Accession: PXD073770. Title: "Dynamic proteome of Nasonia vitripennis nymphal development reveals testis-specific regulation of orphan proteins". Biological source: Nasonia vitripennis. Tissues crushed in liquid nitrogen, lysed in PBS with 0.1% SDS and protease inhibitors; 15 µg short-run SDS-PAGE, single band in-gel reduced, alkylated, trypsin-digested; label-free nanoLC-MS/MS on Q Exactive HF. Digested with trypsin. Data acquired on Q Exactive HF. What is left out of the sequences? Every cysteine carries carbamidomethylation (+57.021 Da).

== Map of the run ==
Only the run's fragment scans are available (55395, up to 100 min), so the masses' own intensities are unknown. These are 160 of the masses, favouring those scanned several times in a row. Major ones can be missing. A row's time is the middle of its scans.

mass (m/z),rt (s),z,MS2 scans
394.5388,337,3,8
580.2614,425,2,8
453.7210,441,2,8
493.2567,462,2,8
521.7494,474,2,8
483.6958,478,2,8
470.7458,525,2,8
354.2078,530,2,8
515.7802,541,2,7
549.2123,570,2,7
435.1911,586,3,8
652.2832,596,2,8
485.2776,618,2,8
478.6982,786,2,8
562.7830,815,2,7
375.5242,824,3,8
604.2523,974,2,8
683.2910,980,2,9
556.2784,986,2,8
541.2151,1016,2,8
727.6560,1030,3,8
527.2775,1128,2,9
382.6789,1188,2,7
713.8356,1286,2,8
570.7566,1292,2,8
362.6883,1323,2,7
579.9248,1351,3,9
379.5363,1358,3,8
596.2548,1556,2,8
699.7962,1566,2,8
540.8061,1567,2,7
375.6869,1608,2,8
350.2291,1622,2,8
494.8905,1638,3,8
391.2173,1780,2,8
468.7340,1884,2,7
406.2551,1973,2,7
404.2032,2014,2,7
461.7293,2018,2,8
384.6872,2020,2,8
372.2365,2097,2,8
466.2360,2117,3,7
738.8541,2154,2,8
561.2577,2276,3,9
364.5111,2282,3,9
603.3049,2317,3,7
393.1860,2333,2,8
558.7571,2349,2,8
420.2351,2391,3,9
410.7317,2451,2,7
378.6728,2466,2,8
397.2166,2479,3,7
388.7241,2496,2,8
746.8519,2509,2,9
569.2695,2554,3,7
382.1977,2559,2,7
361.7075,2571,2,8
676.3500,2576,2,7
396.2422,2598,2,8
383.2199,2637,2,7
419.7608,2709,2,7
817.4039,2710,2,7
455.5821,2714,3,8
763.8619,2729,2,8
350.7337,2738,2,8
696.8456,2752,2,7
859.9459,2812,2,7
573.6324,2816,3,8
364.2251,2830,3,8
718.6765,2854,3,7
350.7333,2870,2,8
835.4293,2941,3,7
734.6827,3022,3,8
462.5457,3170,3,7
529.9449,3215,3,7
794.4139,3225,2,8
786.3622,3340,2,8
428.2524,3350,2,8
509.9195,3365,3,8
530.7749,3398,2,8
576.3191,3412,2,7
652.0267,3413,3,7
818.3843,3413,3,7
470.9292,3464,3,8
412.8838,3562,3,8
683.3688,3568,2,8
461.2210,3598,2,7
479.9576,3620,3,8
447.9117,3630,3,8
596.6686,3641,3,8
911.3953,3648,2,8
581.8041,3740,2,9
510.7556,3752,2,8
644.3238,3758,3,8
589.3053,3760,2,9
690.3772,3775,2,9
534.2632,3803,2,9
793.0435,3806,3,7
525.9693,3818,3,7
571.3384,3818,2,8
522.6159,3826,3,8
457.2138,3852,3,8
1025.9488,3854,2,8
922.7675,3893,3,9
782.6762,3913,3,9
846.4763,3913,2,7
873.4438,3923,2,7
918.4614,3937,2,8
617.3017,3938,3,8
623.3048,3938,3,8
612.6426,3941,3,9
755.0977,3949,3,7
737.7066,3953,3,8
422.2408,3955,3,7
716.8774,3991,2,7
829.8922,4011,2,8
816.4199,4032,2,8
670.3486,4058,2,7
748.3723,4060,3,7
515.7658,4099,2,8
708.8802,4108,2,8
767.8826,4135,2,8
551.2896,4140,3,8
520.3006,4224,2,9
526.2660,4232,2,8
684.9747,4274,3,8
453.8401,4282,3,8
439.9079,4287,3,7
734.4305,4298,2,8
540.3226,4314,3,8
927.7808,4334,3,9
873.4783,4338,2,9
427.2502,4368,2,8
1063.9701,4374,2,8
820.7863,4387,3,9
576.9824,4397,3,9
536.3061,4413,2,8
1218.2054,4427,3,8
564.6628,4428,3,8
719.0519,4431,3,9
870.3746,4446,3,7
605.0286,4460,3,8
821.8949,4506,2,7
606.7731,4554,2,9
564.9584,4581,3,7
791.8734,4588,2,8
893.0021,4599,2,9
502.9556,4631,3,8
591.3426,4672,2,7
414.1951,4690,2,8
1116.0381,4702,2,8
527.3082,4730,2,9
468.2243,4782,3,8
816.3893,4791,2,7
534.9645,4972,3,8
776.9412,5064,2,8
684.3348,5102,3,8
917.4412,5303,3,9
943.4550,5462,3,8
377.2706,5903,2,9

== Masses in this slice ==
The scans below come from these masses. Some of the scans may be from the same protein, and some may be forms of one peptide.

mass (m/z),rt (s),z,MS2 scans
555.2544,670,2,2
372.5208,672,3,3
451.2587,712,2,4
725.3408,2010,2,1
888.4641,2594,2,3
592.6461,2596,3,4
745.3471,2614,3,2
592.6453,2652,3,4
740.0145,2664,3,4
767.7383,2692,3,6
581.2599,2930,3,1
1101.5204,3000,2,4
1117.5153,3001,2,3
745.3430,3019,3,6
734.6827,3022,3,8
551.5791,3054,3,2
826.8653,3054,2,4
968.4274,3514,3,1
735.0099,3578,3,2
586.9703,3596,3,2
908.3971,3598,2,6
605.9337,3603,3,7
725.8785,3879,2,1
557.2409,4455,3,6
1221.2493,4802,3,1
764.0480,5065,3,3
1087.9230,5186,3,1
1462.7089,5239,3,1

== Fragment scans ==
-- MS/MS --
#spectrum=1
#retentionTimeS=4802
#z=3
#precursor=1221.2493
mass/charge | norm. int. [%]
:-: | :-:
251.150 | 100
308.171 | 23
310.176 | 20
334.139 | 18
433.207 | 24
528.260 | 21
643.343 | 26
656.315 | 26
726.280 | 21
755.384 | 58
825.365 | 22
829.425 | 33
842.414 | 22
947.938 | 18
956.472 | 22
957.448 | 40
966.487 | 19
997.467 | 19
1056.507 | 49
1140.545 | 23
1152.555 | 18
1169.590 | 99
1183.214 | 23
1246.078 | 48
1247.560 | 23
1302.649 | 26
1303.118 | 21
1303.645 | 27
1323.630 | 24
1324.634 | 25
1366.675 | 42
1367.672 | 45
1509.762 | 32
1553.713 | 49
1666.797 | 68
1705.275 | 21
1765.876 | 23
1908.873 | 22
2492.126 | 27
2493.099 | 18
Matched peaks: y2 at 310.176, y5 at 643.343, y6 at 829.425, y7 at 966.487, y8 at 1152.555, y10 at 1323.630, y12 at 1553.713, y13 at 1666.797, y14 at 1765.876, y20++ at 1246.078, y29++ at 1705.275, b2 at 251.150, b3 at 308.171, b5 at 528.260, b6 at 656.315, b8 at 842.414, b9 at 957.448, b10 at 1056.507, b11 at 1169.590, b17++ at 947.938, b18++ at 997.467, int. PDFDNH at 726.280, y10 13C at 1324.634
Match: IHGGYQSVDVIPDFDNHVITEGNWHWGYLYK with an M+2 precursor (prob. 0.99)

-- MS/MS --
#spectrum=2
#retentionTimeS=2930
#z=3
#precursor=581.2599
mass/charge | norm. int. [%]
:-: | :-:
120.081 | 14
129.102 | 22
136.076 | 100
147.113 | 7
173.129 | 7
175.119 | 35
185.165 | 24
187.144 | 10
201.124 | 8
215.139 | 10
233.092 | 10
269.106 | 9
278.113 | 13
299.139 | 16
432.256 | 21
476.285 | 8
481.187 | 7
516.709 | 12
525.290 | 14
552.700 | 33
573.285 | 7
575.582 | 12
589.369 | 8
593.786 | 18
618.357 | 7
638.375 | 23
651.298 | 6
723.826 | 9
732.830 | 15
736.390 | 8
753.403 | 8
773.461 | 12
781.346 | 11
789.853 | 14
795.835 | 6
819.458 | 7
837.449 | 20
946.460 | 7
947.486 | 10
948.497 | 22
Matched peaks: y1 at 175.119, y4 at 525.290, y5 at 638.375, y6 at 753.403, y11++ at 651.298, y12++ at 732.830, y13++ at 789.853, b2 at 278.113, y12-H2O++ at 723.826, y13-NH3++ at 781.346, p-NH3+++ at 575.582, Y immonium at 136.076
Match: YNYDGQPIDINVHR with a calcium ion in place of two protons (+37.947 Da); the site is not settled (prob. 0.90)

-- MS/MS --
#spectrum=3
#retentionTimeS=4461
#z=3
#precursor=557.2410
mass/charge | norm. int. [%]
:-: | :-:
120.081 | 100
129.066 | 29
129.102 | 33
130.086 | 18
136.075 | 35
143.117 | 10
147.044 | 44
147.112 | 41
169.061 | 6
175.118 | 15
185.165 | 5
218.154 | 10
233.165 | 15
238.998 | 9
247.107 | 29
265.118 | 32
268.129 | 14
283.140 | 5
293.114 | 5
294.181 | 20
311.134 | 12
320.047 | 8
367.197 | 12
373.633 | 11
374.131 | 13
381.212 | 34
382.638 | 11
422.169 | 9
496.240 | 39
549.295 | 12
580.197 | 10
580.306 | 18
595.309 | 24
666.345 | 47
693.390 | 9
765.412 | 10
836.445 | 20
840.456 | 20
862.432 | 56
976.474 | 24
Matched peaks: -
Match: no confident match

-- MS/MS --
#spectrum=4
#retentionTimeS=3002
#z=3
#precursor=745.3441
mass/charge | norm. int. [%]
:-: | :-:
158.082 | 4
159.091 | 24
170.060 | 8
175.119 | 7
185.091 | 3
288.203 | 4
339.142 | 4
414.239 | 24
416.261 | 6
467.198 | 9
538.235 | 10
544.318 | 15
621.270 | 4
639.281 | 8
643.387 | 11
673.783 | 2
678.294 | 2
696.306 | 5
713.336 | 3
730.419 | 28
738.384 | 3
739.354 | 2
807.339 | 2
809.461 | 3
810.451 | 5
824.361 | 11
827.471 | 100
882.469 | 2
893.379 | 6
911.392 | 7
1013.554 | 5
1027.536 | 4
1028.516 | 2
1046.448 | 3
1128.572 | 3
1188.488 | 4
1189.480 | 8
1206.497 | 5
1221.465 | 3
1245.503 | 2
Matched peaks: -
Match: no reliable match

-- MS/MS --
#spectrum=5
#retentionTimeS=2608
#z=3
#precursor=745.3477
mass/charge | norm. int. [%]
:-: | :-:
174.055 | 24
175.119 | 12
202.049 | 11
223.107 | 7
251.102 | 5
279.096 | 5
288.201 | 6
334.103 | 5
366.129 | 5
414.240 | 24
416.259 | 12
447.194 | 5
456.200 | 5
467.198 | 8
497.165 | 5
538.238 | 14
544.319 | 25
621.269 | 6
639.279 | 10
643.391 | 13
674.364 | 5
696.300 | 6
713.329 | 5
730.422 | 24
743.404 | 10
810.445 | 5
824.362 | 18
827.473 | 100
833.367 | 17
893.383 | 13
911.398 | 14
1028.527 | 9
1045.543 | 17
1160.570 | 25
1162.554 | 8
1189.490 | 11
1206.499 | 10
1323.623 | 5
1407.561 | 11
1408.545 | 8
Matched peaks: y1 at 175.119, y2 at 288.201, y3 at 416.259, y4 at 544.319, y5 at 643.391, y6 at 730.422, y7 at 827.473, y7++ at 414.240, y8 at 1045.543, y9 at 1160.570, y10 at 1323.623, b4 at 467.198, b5 at 538.238, b6 at 639.279, b7 at 696.300, b8 at 824.362, b9 at 911.398, b9++ at 456.200, b11 at 1189.490, b12 at 1407.561, y7-NH3 at 810.445, y8-NH3 at 1028.527, b6-H2O at 621.269, b9-H2O at 893.383, b9-H2O++ at 447.194, int. SY-CO at 223.107, int. SY at 251.102, int. YD at 279.096, int. DW[+31.9898] at 334.103, int. SYD at 366.129, int. YDW[+31.9898] at 497.165
Match: NSHQATGQSYDW[+31.9898]PSVQQIR (prob. 0.90)

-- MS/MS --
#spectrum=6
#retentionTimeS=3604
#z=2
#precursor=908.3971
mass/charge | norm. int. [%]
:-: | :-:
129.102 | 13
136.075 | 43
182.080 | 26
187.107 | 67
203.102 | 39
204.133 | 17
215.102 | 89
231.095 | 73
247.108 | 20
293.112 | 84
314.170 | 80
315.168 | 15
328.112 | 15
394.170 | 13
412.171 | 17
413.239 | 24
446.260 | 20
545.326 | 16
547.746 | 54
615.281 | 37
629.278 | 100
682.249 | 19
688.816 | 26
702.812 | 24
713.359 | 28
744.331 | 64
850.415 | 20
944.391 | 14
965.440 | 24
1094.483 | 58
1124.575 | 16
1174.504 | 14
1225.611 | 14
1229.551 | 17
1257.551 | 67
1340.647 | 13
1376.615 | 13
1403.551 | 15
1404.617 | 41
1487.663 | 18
Matched peaks: y1 at 182.080, y3 at 412.171, y10 at 1403.551, b2 at 215.102, b3 at 314.170, b4 at 413.239, b6 at 713.359, b7 at 850.415, b8 at 965.440, b9 at 1094.483, b9++ at 547.746, b10 at 1257.551, b10++ at 629.278, b11 at 1404.617, b11++ at 702.812, y2-H2O at 293.112, b12-H2O at 1487.663, b12-H2O++ at 744.331, a2 at 187.107, a10 at 1229.551, a11 at 1376.615, int. TE-CO at 203.102, int. TE at 231.095, Y immonium at 136.075
Match: DVVVYHHDEYFTEY (prob. 0.99)

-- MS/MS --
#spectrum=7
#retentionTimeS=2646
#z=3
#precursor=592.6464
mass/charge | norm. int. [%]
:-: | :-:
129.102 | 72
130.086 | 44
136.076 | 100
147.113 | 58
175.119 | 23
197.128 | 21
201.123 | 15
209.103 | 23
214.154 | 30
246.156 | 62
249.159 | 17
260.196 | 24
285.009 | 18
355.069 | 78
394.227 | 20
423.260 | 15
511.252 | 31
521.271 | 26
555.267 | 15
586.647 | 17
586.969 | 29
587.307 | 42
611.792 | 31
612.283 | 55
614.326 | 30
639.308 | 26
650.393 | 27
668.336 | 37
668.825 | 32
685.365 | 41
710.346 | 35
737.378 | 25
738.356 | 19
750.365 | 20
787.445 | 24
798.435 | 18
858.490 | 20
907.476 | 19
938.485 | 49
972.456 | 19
Matched peaks: y1 at 147.113, y2 at 260.196, y3 at 423.260, y5 at 650.393, y6 at 787.445, y6++ at 394.227, y7 at 858.490, y1-H2O at 129.102, y1-NH3 at 130.086, b7-H2O at 737.378, b7-NH3 at 738.356, b9-NH3 at 972.456, b10-NH3++ at 555.267, b11-H2O++ at 611.792, b11-NH3++ at 612.283, b12-H2O++ at 668.336, b12-NH3++ at 668.825, a2 at 214.154, p-H2O+++ at 586.647, p-NH3+++ at 586.969, int. AH at 209.103, Y immonium at 136.076, p-NH3+++ 13C at 587.307
Match: QLAHSAFYAHNIYLK (prob. 0.90)

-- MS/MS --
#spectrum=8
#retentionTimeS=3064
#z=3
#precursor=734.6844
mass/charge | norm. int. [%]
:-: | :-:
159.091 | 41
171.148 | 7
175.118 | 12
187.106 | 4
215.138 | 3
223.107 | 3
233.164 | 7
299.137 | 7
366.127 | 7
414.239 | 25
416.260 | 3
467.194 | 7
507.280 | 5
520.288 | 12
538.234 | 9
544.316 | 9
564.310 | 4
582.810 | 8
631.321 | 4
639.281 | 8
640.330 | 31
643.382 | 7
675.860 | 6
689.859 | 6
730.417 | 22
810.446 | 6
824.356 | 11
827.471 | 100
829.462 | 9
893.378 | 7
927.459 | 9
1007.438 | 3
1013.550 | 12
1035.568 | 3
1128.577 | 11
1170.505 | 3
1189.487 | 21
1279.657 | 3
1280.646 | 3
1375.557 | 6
Relative to scan 5, this peptide measures about 31.99 Da lighter. Recurring here: scan 5's b11, y1, y3, y4, y5, y6, y7 and y7++. Shifted by that mass: scan 5's b12 to 1375.557, y8 to 1013.550, y9 to 1128.577.
Matched peaks: y1 at 175.118, y3 at 416.260, y4 at 544.316, y5 at 643.382, y6 at 730.417, y7 at 827.471, y7++ at 414.239, y8 at 1013.550, y8++ at 507.280, y9 at 1128.577, b4 at 467.194, b5 at 538.234, b6 at 639.281, b8 at 824.356, b11 at 1189.487, b12 at 1375.557, y7-NH3 at 810.446, b9-H2O at 893.378, int. SV at 187.106, int. SYD at 366.127, W immonium at 159.091
Match: NSHQATGQSYDWPSVQQIR (prob. 0.99)

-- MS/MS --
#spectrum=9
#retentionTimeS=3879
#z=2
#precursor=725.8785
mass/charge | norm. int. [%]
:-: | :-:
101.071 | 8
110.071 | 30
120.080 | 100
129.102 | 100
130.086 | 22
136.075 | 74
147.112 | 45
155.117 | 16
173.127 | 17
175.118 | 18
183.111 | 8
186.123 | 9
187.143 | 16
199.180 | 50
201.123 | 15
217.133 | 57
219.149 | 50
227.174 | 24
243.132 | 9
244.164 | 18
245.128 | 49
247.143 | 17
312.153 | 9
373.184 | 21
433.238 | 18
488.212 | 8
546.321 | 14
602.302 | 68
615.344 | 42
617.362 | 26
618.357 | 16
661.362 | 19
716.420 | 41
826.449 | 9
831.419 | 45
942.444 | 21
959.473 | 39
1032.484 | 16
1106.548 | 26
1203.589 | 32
Matched peaks: -
Match: none found

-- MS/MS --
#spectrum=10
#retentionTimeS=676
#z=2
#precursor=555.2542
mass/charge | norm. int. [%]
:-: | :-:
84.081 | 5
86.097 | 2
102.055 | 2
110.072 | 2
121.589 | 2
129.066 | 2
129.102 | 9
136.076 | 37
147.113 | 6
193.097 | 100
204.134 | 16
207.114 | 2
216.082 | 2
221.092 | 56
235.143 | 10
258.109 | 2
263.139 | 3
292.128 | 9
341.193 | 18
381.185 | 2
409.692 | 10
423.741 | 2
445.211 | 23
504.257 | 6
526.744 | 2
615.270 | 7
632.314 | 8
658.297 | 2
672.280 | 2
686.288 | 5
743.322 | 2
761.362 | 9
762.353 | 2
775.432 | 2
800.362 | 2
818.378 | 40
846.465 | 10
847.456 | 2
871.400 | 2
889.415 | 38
Matched peaks: y1 at 147.113, y2 at 204.134, y3 at 341.193, y4 at 504.257, y5 at 632.314, y6 at 761.362, y6++ at 381.185, y7 at 818.378, y7++ at 409.692, y8 at 889.415, y8++ at 445.211, y9++ at 526.744, b2 at 221.092, b3 at 292.128, y1-H2O at 129.102, y7-H2O at 800.362, y8-H2O at 871.400, a2 at 193.097, int. AG at 129.066, int. EQ at 258.109, K-NH3 immonium at 84.081, E immonium at 102.055, H immonium at 110.072, Y immonium at 136.076
Match: GYAGEQYHGK (prob. 0.99)

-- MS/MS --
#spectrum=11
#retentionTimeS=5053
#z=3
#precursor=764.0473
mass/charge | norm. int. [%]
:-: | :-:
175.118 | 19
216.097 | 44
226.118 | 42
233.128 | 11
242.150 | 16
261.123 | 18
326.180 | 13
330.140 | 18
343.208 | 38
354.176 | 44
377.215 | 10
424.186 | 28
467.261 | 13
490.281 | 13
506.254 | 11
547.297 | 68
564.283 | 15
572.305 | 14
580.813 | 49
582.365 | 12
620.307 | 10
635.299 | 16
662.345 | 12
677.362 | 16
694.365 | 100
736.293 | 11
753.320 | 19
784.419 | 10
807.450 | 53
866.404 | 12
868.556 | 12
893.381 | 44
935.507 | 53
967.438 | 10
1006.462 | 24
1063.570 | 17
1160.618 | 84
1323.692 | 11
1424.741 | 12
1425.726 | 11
Matched peaks: y1 at 175.118, y3 at 343.208, y4 at 490.281, y5 at 547.297, y6 at 694.365, y7 at 807.450, y8 at 935.507, y9 at 1063.570, y10 at 1160.618, y10++ at 580.813, y11 at 1323.692, y11++ at 662.345, y12 at 1424.741, b2 at 216.097, b3 at 330.140, b6 at 753.320, b7 at 866.404, y3-NH3 at 326.180, y10-NH3++ at 572.305, b6-NH3 at 736.293, int. PQ at 226.118, int. PY-CO at 233.128, int. QL at 242.150, int. PY at 261.123, int. PQQ at 354.176, int. PYY at 424.186, int. PQQL at 467.261
Match: SQNPYYITYPQQLFGFPAR (prob. 0.99)

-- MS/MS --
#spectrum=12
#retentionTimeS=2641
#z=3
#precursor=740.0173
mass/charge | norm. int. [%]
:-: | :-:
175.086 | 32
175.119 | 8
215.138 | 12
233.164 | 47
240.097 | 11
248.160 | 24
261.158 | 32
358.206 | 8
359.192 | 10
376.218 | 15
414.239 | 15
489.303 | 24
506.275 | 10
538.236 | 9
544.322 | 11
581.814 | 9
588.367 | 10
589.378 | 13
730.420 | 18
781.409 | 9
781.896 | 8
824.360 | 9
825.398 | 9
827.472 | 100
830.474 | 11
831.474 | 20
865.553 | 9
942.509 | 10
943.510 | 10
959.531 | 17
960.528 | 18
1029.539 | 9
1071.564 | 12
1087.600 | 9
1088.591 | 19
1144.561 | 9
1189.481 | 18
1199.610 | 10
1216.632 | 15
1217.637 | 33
Matched peaks: y1 at 175.119, y4 at 544.322, y6 at 730.420, y7 at 827.472, y7++ at 414.239, y8 at 1029.539, y9 at 1144.561, b5 at 538.236, b8 at 824.360, b11 at 1189.481, y8-H2O++ at 506.275
Match: NSHQATGQSYDW[+15.9949]PSVQQIR (prob. 0.40)

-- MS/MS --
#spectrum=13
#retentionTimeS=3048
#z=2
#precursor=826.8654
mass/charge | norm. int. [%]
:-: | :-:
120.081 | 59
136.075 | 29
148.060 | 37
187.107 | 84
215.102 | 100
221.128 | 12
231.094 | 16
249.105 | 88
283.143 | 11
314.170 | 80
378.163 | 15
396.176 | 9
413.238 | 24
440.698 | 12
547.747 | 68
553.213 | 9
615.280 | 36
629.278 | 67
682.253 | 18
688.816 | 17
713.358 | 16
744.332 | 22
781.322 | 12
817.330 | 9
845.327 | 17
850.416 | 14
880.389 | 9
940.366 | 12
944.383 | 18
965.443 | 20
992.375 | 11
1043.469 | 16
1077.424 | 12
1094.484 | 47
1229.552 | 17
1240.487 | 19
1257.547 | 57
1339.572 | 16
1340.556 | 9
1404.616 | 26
Relative to scan 6, this peptide measures about 163.06 Da lighter. Shared peaks include that scan's b6, b7, b8, b9, b9++, b10, b10++ and b11. Moved by the same mass: that scan's y3 to 249.105 (y2 here), y10 to 1240.487 (y9 here).
Matched peaks: y1 at 148.060, y2 at 249.105, y3 at 396.176, y7 at 940.366, y8 at 1077.424, y9 at 1240.487, b2 at 215.102, b3 at 314.170, b4 at 413.238, b6 at 713.358, b7 at 850.416, b8 at 965.443, b9 at 1094.484, b9++ at 547.747, b10 at 1257.547, b10++ at 629.278, b11 at 1404.616, y2-H2O at 231.094, y3-H2O at 378.163, b12-H2O++ at 744.332, a2 at 187.107, a10 at 1229.552, int. YHHD at 553.213, F immonium at 120.081, Y immonium at 136.075
Match: DVVVYHHDEYFTE (prob. 0.99)

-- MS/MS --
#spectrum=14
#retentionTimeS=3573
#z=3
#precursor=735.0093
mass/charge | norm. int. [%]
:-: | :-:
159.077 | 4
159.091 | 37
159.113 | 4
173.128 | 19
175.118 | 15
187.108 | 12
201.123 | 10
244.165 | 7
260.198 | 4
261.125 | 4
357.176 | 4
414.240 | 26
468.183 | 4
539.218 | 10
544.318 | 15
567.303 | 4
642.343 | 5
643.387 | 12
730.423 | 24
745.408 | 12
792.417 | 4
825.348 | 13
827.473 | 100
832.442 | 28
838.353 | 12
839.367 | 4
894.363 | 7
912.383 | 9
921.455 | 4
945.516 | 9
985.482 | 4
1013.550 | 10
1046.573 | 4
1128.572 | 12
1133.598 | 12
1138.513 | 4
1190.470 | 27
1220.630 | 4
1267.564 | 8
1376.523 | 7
Relative to scan 8, the neutral mass is about 0.97 Da heavier. The peaks in common include scan 8's y1, y4, y5, y6, y7, y7++, y8 and y9. Shifted by that mass: that scan's b5 to 539.218, b8 to 825.348, b11 to 1190.470.
Matched peaks: y1 at 175.118, y4 at 544.318, y5 at 643.387, y6 at 730.423, y7 at 827.473, y7++ at 414.240, y8 at 1013.550, y9 at 1128.572, b4 at 468.183, b5 at 539.218, b8 at 825.348, b9 at 912.383, b11 at 1190.470, b9-H2O at 894.363, int. TG at 159.077, int. SV-CO at 159.113, int. SV at 187.108, W immonium at 159.091
Match: N[+0.9840]SHQATGQSYDWPSVQQIR (prob. 0.85); or NSHQ[+0.9840]ATGQSYDWPSVQQIR (prob. 0.10)
The fragments leave the site open.

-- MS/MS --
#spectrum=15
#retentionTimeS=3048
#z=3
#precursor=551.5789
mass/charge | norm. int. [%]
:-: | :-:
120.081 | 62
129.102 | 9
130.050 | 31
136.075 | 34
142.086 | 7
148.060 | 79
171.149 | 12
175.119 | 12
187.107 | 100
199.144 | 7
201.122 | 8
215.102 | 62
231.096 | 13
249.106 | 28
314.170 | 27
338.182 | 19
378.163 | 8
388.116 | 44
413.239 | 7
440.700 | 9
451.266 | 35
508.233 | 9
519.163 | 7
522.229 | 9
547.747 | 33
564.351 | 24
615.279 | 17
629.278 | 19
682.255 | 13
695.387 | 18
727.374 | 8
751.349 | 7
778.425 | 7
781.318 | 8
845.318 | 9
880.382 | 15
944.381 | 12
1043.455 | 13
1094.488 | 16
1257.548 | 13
The same neutral mass as scan 13, at another charge and at about the same time. Recurring here: that scan's b3, b4, b9, b9++, b10, b10++, y1 and y2.
Matched peaks: y1 at 148.060, y2 at 249.106, b2 at 215.102, b3 at 314.170, b4 at 413.239, b9 at 1094.488, b9++ at 547.747, b10 at 1257.548, b10++ at 629.278, y1-H2O at 130.050, y2-H2O at 231.096, y3-H2O at 378.163, a2 at 187.107, int. VV-CO at 171.149, int. VV at 199.144, F immonium at 120.081, Y immonium at 136.075
Match: DVVVYHHDEYFTE (prob. 0.99)

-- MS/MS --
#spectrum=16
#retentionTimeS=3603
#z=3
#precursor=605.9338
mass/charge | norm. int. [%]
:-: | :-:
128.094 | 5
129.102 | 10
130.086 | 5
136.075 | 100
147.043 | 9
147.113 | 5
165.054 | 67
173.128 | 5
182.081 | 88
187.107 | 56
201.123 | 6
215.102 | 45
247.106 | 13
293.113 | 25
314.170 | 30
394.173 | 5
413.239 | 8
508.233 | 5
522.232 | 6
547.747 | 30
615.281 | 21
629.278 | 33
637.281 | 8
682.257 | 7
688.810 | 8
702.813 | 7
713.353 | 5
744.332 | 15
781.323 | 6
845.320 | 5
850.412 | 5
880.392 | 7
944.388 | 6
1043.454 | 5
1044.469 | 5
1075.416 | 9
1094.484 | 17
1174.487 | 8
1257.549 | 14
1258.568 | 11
Same neutral mass as scan 6, in a different charge state and at about the same time. Recurring here: that scan's b6, b7, b9, b9++, b10, b10++, b11++ and y1.
Matched peaks: y1 at 182.081, b2 at 215.102, b3 at 314.170, b4 at 413.239, b6 at 713.353, b7 at 850.412, b9 at 1094.484, b9++ at 547.747, b10 at 1257.549, b10++ at 629.278, b11++ at 702.813, y2-H2O at 293.113, b12-H2O++ at 744.332, a2 at 187.107, Y immonium at 136.075
Match: DVVVYHHDEYFTEY (prob. 0.99)

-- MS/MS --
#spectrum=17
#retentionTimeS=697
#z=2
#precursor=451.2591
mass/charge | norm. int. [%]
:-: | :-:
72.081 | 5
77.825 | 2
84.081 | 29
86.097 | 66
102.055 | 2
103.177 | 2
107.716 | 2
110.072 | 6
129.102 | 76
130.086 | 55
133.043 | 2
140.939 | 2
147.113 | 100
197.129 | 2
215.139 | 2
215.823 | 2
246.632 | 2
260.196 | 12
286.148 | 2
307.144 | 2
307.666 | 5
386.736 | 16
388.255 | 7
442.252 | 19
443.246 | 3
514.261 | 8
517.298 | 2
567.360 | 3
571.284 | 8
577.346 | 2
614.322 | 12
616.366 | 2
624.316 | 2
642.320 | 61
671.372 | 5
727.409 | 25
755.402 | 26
Matched peaks: y1 at 147.113, y2 at 260.196, y4 at 388.255, y5 at 517.298, y6 at 616.366, y7++ at 386.736, b2 at 286.148, b4 at 514.261, b5 at 571.284, b6 at 642.320, b7 at 755.402, y1-H2O at 129.102, y1-NH3 at 130.086, a1 at 102.055, a6 at 614.322, a7 at 727.409, p-H2O++ at 442.252, V immonium at 72.081, K-NH3 immonium at 84.081, L/I immonium at 86.097
Match: ERVEGAIK (prob. 0.99)

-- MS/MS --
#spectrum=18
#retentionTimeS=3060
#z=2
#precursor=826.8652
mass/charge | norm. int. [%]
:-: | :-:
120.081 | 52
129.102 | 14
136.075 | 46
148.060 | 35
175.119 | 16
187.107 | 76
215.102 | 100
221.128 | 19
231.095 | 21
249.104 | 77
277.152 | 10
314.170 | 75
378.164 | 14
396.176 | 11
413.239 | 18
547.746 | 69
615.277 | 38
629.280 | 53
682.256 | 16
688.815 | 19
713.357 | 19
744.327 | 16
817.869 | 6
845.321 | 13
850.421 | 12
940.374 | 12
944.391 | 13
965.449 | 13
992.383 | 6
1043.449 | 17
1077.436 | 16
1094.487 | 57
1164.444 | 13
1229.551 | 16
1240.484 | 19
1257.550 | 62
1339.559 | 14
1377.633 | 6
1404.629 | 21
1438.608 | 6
The same precursor as scan 13 and at about the same time. The peaks in common include scan 13's b10++, b11, y1, y2, y3, y7, y8 and y9.
Matched peaks: y1 at 148.060, y2 at 249.104, y3 at 396.176, y7 at 940.374, y8 at 1077.436, y9 at 1240.484, y10 at 1339.559, y11 at 1438.608, b2 at 215.102, b3 at 314.170, b4 at 413.239, b6 at 713.357, b7 at 850.421, b8 at 965.449, b9 at 1094.487, b9++ at 547.746, b10 at 1257.550, b10++ at 629.280, b11 at 1404.629, y2-H2O at 231.095, y3-H2O at 378.164, b12-H2O++ at 744.327, a2 at 187.107, a10 at 1229.551, p-H2O++ at 817.869, F immonium at 120.081, Y immonium at 136.075
Match: DVVVYHHDEYFTE (prob. 0.99)

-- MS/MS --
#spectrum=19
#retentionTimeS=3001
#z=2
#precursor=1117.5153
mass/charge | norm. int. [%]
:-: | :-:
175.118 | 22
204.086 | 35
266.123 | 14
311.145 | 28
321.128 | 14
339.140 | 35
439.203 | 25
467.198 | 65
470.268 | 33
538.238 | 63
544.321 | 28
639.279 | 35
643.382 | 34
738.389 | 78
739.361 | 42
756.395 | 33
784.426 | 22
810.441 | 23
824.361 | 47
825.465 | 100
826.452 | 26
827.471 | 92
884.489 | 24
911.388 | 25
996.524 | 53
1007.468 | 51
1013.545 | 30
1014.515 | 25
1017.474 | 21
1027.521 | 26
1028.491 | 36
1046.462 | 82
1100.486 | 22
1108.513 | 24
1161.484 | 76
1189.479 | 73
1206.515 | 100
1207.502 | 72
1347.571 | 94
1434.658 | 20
Same neutral mass as scan 5, in a different charge state, but 7 min later. Recurring here: scan 5's b6, b8, b9, b11, y1, y4, y5 and y7.
Matched peaks: y1 at 175.118, y4 at 544.321, y5 at 643.382, y7 at 827.471, b3 at 339.140, b4 at 467.198, b5 at 538.238, b6 at 639.279, b8 at 824.361, b9 at 911.388, b11 at 1189.479, y7-NH3 at 810.441, y8-H2O at 1027.521, b3-H2O at 321.128, a3 at 311.145, a4 at 439.203, a11 at 1161.484, p-H2O++ at 1108.513
Match: NSHQATGQSYDW[+31.9898]PSVQQIR (prob. 0.80)

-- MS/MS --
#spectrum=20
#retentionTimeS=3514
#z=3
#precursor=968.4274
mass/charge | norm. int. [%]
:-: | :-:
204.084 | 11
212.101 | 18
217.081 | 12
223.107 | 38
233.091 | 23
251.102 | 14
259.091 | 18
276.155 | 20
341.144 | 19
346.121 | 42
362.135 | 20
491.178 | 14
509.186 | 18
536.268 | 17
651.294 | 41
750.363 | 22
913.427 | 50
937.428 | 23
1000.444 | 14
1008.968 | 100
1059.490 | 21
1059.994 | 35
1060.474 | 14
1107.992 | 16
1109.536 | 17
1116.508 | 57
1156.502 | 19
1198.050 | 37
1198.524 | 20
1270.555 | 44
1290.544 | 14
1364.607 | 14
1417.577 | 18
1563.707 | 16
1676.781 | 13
Matched peaks: y11 at 1364.607, y13 at 1563.707, y14 at 1676.781, y17++ at 1008.968, y18++ at 1059.490, y19++ at 1116.508, y20++ at 1198.050, b2 at 251.102, b4 at 509.186, y17-NH3++ at 1000.444, y19-NH3++ at 1107.992, b2-H2O at 233.091, b3-H2O at 362.135, b4-H2O at 491.178, a2 at 223.107, int. PN at 212.101, int. SE at 217.081, int. EE at 259.091, int. PNE at 341.144, int. SEE at 346.121, y18++ 13C at 1059.994
Match: YSEEYNTPNELAQSYKEDGNFNYK (prob. 0.90)

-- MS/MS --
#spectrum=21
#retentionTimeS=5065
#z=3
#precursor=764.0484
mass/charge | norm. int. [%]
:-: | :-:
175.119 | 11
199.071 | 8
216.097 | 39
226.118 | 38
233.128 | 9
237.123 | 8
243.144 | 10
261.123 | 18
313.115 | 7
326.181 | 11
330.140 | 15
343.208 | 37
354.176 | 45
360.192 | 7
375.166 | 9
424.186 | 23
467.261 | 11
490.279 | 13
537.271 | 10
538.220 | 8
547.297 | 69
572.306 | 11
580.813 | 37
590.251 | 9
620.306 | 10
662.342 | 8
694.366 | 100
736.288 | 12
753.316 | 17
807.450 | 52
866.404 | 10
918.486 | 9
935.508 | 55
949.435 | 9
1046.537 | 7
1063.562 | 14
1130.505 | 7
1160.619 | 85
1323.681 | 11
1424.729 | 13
Same precursor as scan 11 and at about the same time. Shared peaks include scan 11's y7, y8, y9, y10, y10++, y11, y11++ and y12.
Matched peaks: y1 at 175.119, y3 at 343.208, y4 at 490.279, y5 at 547.297, y6 at 694.366, y7 at 807.450, y8 at 935.508, y9 at 1063.562, y10 at 1160.619, y10++ at 580.813, y11 at 1323.681, y11++ at 662.342, y12 at 1424.729, b2 at 216.097, b3 at 330.140, b5 at 590.251, b6 at 753.316, b7 at 866.404, b9 at 1130.505, y3-NH3 at 326.181, y8-NH3 at 918.486, y9-NH3 at 1046.537, b2-NH3 at 199.071, b3-NH3 at 313.115, b6-NH3 at 736.288, b8-H2O at 949.435, int. PQ at 226.118, int. PY-CO at 233.128, int. PY at 261.123, int. PQQ at 354.176, int. NPY at 375.166, int. PYY at 424.186, int. PQQL at 467.261, int. PYYI at 537.271
Match: SQNPYYITYPQQLFGFPAR (prob. 0.99)

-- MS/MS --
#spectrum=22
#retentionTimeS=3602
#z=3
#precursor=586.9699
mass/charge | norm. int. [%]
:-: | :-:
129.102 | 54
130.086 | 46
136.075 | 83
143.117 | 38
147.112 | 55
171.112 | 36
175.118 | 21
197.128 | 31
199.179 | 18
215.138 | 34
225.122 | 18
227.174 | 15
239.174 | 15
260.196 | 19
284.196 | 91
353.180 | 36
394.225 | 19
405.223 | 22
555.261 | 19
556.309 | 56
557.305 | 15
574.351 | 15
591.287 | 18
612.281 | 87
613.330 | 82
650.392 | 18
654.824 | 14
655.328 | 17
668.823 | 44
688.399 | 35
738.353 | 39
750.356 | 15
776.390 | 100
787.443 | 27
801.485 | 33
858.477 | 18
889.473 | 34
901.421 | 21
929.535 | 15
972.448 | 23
Relative to scan 7, the neutral mass is about 17.03 Da lighter. The peaks in common include scan 7's y1, y2, y6, y6++ and y7.
Matched peaks: y1 at 147.112, y2 at 260.196, y6 at 787.443, y6++ at 394.225, y7 at 858.477, b2 at 225.122, b6 at 591.287, b7 at 738.353, b8 at 901.421, b9 at 972.448, b10++ at 555.261, b11++ at 612.281, b12++ at 668.823, b13++ at 750.356, y1-H2O at 129.102, y1-NH3 at 130.086, y11-NH3++ at 655.328, a2 at 197.128, Y immonium at 136.075
Match: [-17.0265]-QLAHSAFYAHNIYLK (prob. 0.99)

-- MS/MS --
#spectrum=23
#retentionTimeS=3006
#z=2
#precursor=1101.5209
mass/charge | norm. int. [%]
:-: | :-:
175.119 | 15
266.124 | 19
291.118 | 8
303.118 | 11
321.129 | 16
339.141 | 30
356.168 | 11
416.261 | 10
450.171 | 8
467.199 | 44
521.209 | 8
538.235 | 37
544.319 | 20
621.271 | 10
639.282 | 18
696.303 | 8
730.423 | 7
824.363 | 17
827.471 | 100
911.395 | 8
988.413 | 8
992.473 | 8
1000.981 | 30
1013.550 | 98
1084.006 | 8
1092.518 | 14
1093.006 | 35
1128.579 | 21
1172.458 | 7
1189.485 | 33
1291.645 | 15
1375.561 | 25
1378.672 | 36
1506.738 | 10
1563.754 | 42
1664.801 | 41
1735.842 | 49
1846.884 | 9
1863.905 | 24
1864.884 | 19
Same neutral mass as scan 8, in a different charge state. Shared peaks include scan 8's b12, y1, y3, y4, y6, y7, y8 and y9.
Matched peaks: y1 at 175.119, y3 at 416.261, y4 at 544.319, y6 at 730.423, y7 at 827.471, y8 at 1013.550, y9 at 1128.579, y10 at 1291.645, y11 at 1378.672, y12 at 1506.738, y13 at 1563.754, y14 at 1664.801, y15 at 1735.842, y16 at 1863.905, y17++ at 1000.981, b3 at 339.141, b4 at 467.199, b5 at 538.235, b6 at 639.282, b7 at 696.303, b8 at 824.363, b9 at 911.395, b11 at 1189.485, b12 at 1375.561, y16-NH3 at 1846.884, y17-NH3++ at 992.473, b3-H2O at 321.129, b4-NH3 at 450.171, b5-NH3 at 521.209, b6-H2O at 621.271, b11-NH3 at 1172.458, p-H2O++ at 1092.518, p-NH3++ at 1093.006, int. HQ at 266.124
Match: NSHQATGQSYDWPSVQQIR (prob. 0.99)

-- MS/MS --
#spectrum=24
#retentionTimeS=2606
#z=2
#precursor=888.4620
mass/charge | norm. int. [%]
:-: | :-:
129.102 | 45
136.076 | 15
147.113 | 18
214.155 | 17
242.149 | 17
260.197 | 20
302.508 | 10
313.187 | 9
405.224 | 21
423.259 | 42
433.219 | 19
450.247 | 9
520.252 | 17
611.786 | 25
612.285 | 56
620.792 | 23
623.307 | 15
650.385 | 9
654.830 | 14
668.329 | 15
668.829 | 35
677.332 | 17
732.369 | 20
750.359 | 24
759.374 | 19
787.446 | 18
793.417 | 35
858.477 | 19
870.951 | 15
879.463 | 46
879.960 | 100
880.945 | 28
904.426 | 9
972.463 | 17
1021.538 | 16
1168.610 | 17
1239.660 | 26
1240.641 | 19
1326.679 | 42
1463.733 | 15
Same neutral mass as scan 7, in a different charge state. Recurring here: that scan's y1, y2, y3, y5, y6 and y7.
Matched peaks: y1 at 147.113, y2 at 260.197, y3 at 423.259, y5 at 650.385, y6 at 787.446, y7 at 858.477, y8 at 1021.538, y9 at 1168.610, y10 at 1239.660, y11 at 1326.679, y12 at 1463.733, y12++ at 732.369, b2 at 242.149, b3 at 313.187, b4 at 450.247, b11++ at 620.792, b12++ at 677.332, y1-H2O at 129.102, y11-H2O++ at 654.830, y13-NH3++ at 759.374, b4-NH3 at 433.219, b5-NH3 at 520.252, b9-NH3 at 972.463, b11-H2O++ at 611.786, b11-NH3++ at 612.285, b12-H2O++ at 668.329, b12-NH3++ at 668.829, b13-NH3++ at 750.359, a2 at 214.155, p-H2O++ at 879.463, p-NH3++ at 879.960, Y immonium at 136.076
Match: QLAHSAFYAHNIYLK (prob. 0.99)

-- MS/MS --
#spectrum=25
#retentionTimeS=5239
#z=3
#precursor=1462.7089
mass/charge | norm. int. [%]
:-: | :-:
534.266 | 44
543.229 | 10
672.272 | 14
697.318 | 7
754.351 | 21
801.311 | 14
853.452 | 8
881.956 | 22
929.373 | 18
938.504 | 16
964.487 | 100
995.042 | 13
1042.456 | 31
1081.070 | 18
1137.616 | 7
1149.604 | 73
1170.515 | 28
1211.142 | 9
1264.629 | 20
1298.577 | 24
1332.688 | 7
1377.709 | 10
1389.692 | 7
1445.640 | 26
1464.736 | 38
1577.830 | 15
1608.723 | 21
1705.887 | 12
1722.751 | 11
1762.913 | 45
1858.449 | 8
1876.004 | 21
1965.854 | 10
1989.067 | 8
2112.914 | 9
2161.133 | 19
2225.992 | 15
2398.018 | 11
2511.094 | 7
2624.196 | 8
Matched peaks: y4 at 534.266, y5 at 697.318, y6 at 754.351, y8 at 964.487, y10 at 1149.604, y11 at 1264.629, y12 at 1377.709, y13 at 1464.736, y14 at 1577.830, y16 at 1705.887, y16++ at 853.452, y17 at 1762.913, y17++ at 881.956, y18 at 1876.004, y18++ at 938.504, y19 at 1989.067, y19++ at 995.042, y21 at 2161.133, y21++ at 1081.070, y22++ at 1137.616, y23++ at 1211.142, y25++ at 1332.688, y26++ at 1389.692, b5 at 543.229, b6 at 672.272, b7 at 801.311, b8 at 929.373, b9 at 1042.456, b10 at 1170.515, b11 at 1298.577, b12 at 1445.640, b13 at 1608.723, b14 at 1722.751, b16 at 1965.854, b17 at 2112.914, b18 at 2225.992, b20 at 2398.018, b21 at 2511.094, b22 at 2624.196
Match: GYQGHEEQLQQFYNNEFIGDIIGGAISLDGKPLGYPFDR (prob. 0.99)

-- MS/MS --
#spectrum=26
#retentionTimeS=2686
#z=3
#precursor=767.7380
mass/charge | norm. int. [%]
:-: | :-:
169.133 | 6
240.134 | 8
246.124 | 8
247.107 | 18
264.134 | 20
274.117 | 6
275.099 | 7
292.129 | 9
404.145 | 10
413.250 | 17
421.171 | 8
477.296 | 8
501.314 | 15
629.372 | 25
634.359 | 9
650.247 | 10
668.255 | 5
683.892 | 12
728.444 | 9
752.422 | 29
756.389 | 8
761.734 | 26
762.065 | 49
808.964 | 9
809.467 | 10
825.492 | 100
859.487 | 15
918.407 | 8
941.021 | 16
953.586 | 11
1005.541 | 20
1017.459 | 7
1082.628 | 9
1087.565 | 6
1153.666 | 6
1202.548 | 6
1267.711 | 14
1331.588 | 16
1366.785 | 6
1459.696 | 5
Matched peaks: y5 at 501.314, y6 at 629.372, y7 at 728.444, y8 at 825.492, y8++ at 413.250, y9 at 953.586, y9++ at 477.296, y10 at 1082.628, y11 at 1153.666, y12 at 1267.711, y12++ at 634.359, y13 at 1366.785, y13++ at 683.892, y14++ at 752.422, y15++ at 808.964, y16++ at 859.487, y17++ at 941.021, y18++ at 1005.541, b2 at 292.129, b3 at 421.171, b2-H2O at 274.117, b2-NH3 at 275.099, b3-NH3 at 404.145, b5-NH3 at 668.255, b8-NH3 at 1017.459, b10-NH3 at 1202.548, b11-NH3 at 1331.588, a2 at 264.134, p-H2O+++ at 761.734, p-NH3+++ at 762.065, y15++ 13C at 809.467
Match: QYEYTIHVNAEKPVQGAVVR (prob. 0.99)

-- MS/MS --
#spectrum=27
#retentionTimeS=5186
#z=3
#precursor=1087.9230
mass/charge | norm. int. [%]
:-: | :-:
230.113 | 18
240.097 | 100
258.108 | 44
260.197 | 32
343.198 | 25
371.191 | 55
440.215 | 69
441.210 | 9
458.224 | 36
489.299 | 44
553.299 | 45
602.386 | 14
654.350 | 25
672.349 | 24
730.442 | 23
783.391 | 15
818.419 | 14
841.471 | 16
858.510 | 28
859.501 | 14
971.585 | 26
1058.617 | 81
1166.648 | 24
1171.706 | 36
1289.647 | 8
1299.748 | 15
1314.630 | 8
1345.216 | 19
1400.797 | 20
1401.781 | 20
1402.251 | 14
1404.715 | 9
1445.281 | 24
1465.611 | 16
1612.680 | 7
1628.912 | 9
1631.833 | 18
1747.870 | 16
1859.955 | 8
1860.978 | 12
Matched peaks: -
Match: no peptide assigned

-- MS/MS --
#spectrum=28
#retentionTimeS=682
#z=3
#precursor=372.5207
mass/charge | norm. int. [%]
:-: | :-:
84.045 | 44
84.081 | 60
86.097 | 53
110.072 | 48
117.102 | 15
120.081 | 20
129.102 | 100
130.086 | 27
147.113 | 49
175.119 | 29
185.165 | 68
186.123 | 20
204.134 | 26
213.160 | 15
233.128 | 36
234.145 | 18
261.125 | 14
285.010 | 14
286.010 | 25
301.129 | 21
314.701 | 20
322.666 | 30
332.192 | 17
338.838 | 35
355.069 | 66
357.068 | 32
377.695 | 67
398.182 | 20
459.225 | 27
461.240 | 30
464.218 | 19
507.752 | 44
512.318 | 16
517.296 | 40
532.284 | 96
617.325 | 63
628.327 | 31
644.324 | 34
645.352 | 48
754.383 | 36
Matched peaks: y1 at 147.113, y2 at 204.134, y3 at 332.192, y6 at 617.325, y7 at 754.383, y7++ at 377.695, y8++ at 459.225, y9++ at 507.752, y9+++ at 338.838, y1-H2O at 129.102, y1-NH3 at 130.086, y2-H2O at 186.123, int. PYH at 398.182, E-H2O immonium at 84.045, K-NH3 immonium at 84.081, H immonium at 110.072
Match: TPYHGVEQGK (prob. 0.99)

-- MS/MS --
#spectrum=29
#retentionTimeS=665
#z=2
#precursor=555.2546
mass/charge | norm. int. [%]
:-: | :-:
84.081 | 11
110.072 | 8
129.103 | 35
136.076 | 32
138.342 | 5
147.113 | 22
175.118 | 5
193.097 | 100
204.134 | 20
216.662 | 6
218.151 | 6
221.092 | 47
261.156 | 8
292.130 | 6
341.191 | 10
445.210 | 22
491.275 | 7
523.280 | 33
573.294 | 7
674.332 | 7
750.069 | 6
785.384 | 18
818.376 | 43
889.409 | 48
The same precursor as scan 10 and at about the same time. Recurring here: scan 10's b2, b3, y1, y2, y3, y7, y8 and y8++.
Matched peaks: y1 at 147.113, y2 at 204.134, y3 at 341.191, y7 at 818.376, y8 at 889.409, y8++ at 445.210, b2 at 221.092, b3 at 292.130, y1-H2O at 129.103, a2 at 193.097, K-NH3 immonium at 84.081, H immonium at 110.072, Y immonium at 136.076
Match: GYAGEQYHGK (prob. 0.99)

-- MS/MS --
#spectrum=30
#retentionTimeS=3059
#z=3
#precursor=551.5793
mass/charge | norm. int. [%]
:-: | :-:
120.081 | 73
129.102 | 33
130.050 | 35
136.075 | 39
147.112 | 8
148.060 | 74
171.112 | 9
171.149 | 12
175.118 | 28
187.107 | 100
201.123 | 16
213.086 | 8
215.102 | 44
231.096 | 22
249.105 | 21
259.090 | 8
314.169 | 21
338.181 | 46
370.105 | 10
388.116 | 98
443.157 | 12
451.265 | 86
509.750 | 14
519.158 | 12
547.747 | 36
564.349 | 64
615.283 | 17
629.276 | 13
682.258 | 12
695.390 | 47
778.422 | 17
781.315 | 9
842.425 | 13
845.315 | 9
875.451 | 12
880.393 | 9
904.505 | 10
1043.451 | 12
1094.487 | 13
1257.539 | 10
The same neutral mass as scan 13, at another charge and at about the same time. Shared peaks include that scan's b2, b3, b9, b9++, b10, b10++, y1 and y2.
Matched peaks: y1 at 148.060, y2 at 249.105, b2 at 215.102, b3 at 314.169, b9 at 1094.487, b9++ at 547.747, b10 at 1257.539, b10++ at 629.276, y1-H2O at 130.050, y2-H2O at 231.096, a2 at 187.107, F immonium at 120.081, Y immonium at 136.075
Match: DVVVYHHDEYFTE (prob. 0.99)

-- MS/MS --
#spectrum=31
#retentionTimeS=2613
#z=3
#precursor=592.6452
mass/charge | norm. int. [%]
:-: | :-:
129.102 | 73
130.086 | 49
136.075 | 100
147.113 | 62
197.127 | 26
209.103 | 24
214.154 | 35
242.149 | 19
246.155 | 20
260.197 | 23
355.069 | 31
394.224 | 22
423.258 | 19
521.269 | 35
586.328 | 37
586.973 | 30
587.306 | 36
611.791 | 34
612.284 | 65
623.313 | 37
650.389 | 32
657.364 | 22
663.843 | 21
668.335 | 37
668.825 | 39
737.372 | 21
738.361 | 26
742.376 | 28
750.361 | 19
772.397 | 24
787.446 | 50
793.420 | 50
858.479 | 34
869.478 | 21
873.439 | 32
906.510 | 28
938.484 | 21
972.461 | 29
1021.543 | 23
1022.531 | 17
The same precursor as scan 7. The peaks in common include scan 7's y1, y2, y3, y5, y6, y6++ and y7.
Matched peaks: y1 at 147.113, y2 at 260.197, y3 at 423.258, y5 at 650.389, y6 at 787.446, y6++ at 394.224, y7 at 858.479, y8 at 1021.543, y11++ at 663.843, b2 at 242.149, y1-H2O at 129.102, y1-NH3 at 130.086, b7-H2O at 737.372, b7-NH3 at 738.361, b9-NH3 at 972.461, b11-H2O++ at 611.791, b11-NH3++ at 612.284, b12-H2O++ at 668.335, b12-NH3++ at 668.825, b13-NH3++ at 750.361, a2 at 214.154, p-NH3+++ at 586.973, int. AH at 209.103, Y immonium at 136.075, p-NH3+++ 13C at 587.306
Match: QLAHSAFYAHNIYLK (prob. 0.99)

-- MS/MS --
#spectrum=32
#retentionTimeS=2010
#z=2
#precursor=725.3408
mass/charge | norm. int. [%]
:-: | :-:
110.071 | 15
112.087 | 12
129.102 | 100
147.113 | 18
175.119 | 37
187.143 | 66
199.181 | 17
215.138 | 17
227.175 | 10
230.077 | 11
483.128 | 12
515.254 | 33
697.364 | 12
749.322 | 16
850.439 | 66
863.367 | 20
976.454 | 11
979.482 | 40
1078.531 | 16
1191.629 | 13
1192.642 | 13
Matched peaks: -
Match: no peptide assigned

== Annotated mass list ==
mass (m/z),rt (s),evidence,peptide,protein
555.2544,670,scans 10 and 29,GYAGEQYHGK,Uncharacterized protein (A0A7M7PXX6)
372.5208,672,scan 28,TPYHGVEQGK,Uncharacterized protein (A0A7M7PXX6)
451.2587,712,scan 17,ERVEGAIK,Uncharacterized protein (A0A7M7PXX6)
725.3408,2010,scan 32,unlabelled,-
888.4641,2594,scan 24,QLAHSAFYAHNIYLK,Uncharacterized protein (A0A7M7PXX6)
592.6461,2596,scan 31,QLAHSAFYAHNIYLK,Uncharacterized protein (A0A7M7PXX6)
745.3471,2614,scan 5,NSHQATGQSYDW[+31.9898]PSVQQIR,Uncharacterized protein (A0A7M7PXX6)
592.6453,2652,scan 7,QLAHSAFYAHNIYLK,Uncharacterized protein (A0A7M7PXX6)
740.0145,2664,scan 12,NSHQATGQSYDW[+15.9949]PSVQQIR (only a guess),"Uncharacterized protein (A0A7M7PXX6), if the peptide is right"
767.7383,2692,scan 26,QYEYTIHVNAEKPVQGAVVR,Uncharacterized protein (A0A7M7PXX6)
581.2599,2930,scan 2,YNYDGQPIDINVHR with a calcium ion in place of two protons (+37.947 Da); the site is not settled,Uncharacterized protein (A0A7M7PXX6)
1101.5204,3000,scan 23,NSHQATGQSYDWPSVQQIR,Uncharacterized protein (A0A7M7PXX6)
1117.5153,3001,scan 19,NSHQATGQSYDW[+31.9898]PSVQQIR (uncertain),"Uncharacterized protein (A0A7M7PXX6), if the peptide is right"
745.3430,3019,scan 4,unlabelled,-
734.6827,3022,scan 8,NSHQATGQSYDWPSVQQIR,Uncharacterized protein (A0A7M7PXX6)
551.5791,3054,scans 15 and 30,DVVVYHHDEYFTE,Uncharacterized protein (A0A7M7PXX6)
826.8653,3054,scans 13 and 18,DVVVYHHDEYFTE,Uncharacterized protein (A0A7M7PXX6)
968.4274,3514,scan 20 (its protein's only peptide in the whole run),YSEEYNTPNELAQSYKEDGNFNYK,Cns1/TTC4 wheel domain-containing protein (A0A7M7GGV4) (rests on one peptide)
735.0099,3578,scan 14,N[+0.9840]SHQATGQSYDWPSVQQIR (site uncertain),Uncharacterized protein (A0A7M7PXX6)
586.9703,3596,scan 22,[-17.0265]-QLAHSAFYAHNIYLK,Uncharacterized protein (A0A7M7PXX6)
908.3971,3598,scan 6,DVVVYHHDEYFTEY,Uncharacterized protein (A0A7M7PXX6)
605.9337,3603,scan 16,DVVVYHHDEYFTEY,Uncharacterized protein (A0A7M7PXX6)
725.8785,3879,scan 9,unlabelled,-
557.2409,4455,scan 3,unlabelled,-
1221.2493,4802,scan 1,IHGGYQSVDVIPDFDNHVITEGNWHWGYLYK with an M+2 precursor,Uncharacterized protein (A0A7M7PXX6)
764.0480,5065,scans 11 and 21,SQNPYYITYPQQLFGFPAR,Uncharacterized protein (A0A7M7PXX6)
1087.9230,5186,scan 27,unlabelled,-
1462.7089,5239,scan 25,GYQGHEEQLQQFYNNEFIGDIIGGAISLDGKPLGYPFDR,Uncharacterized protein (A0A7M7PXX6)

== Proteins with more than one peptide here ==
- Scans 1, 2, 5, 6, 7, 8, 10, 11, 13, 14, 15, 16, 17, 18, 21, 22, 23, 24, 25, 26, 28, 29, 30 and 31: 12 peptides of Uncharacterized protein (A0A7M7PXX6). These scans cover residues 523-542, 549-562, 585-630, 695-725, 805-824 and 870-937 of its 937 residues. Scans 12 and 19 may belong here too.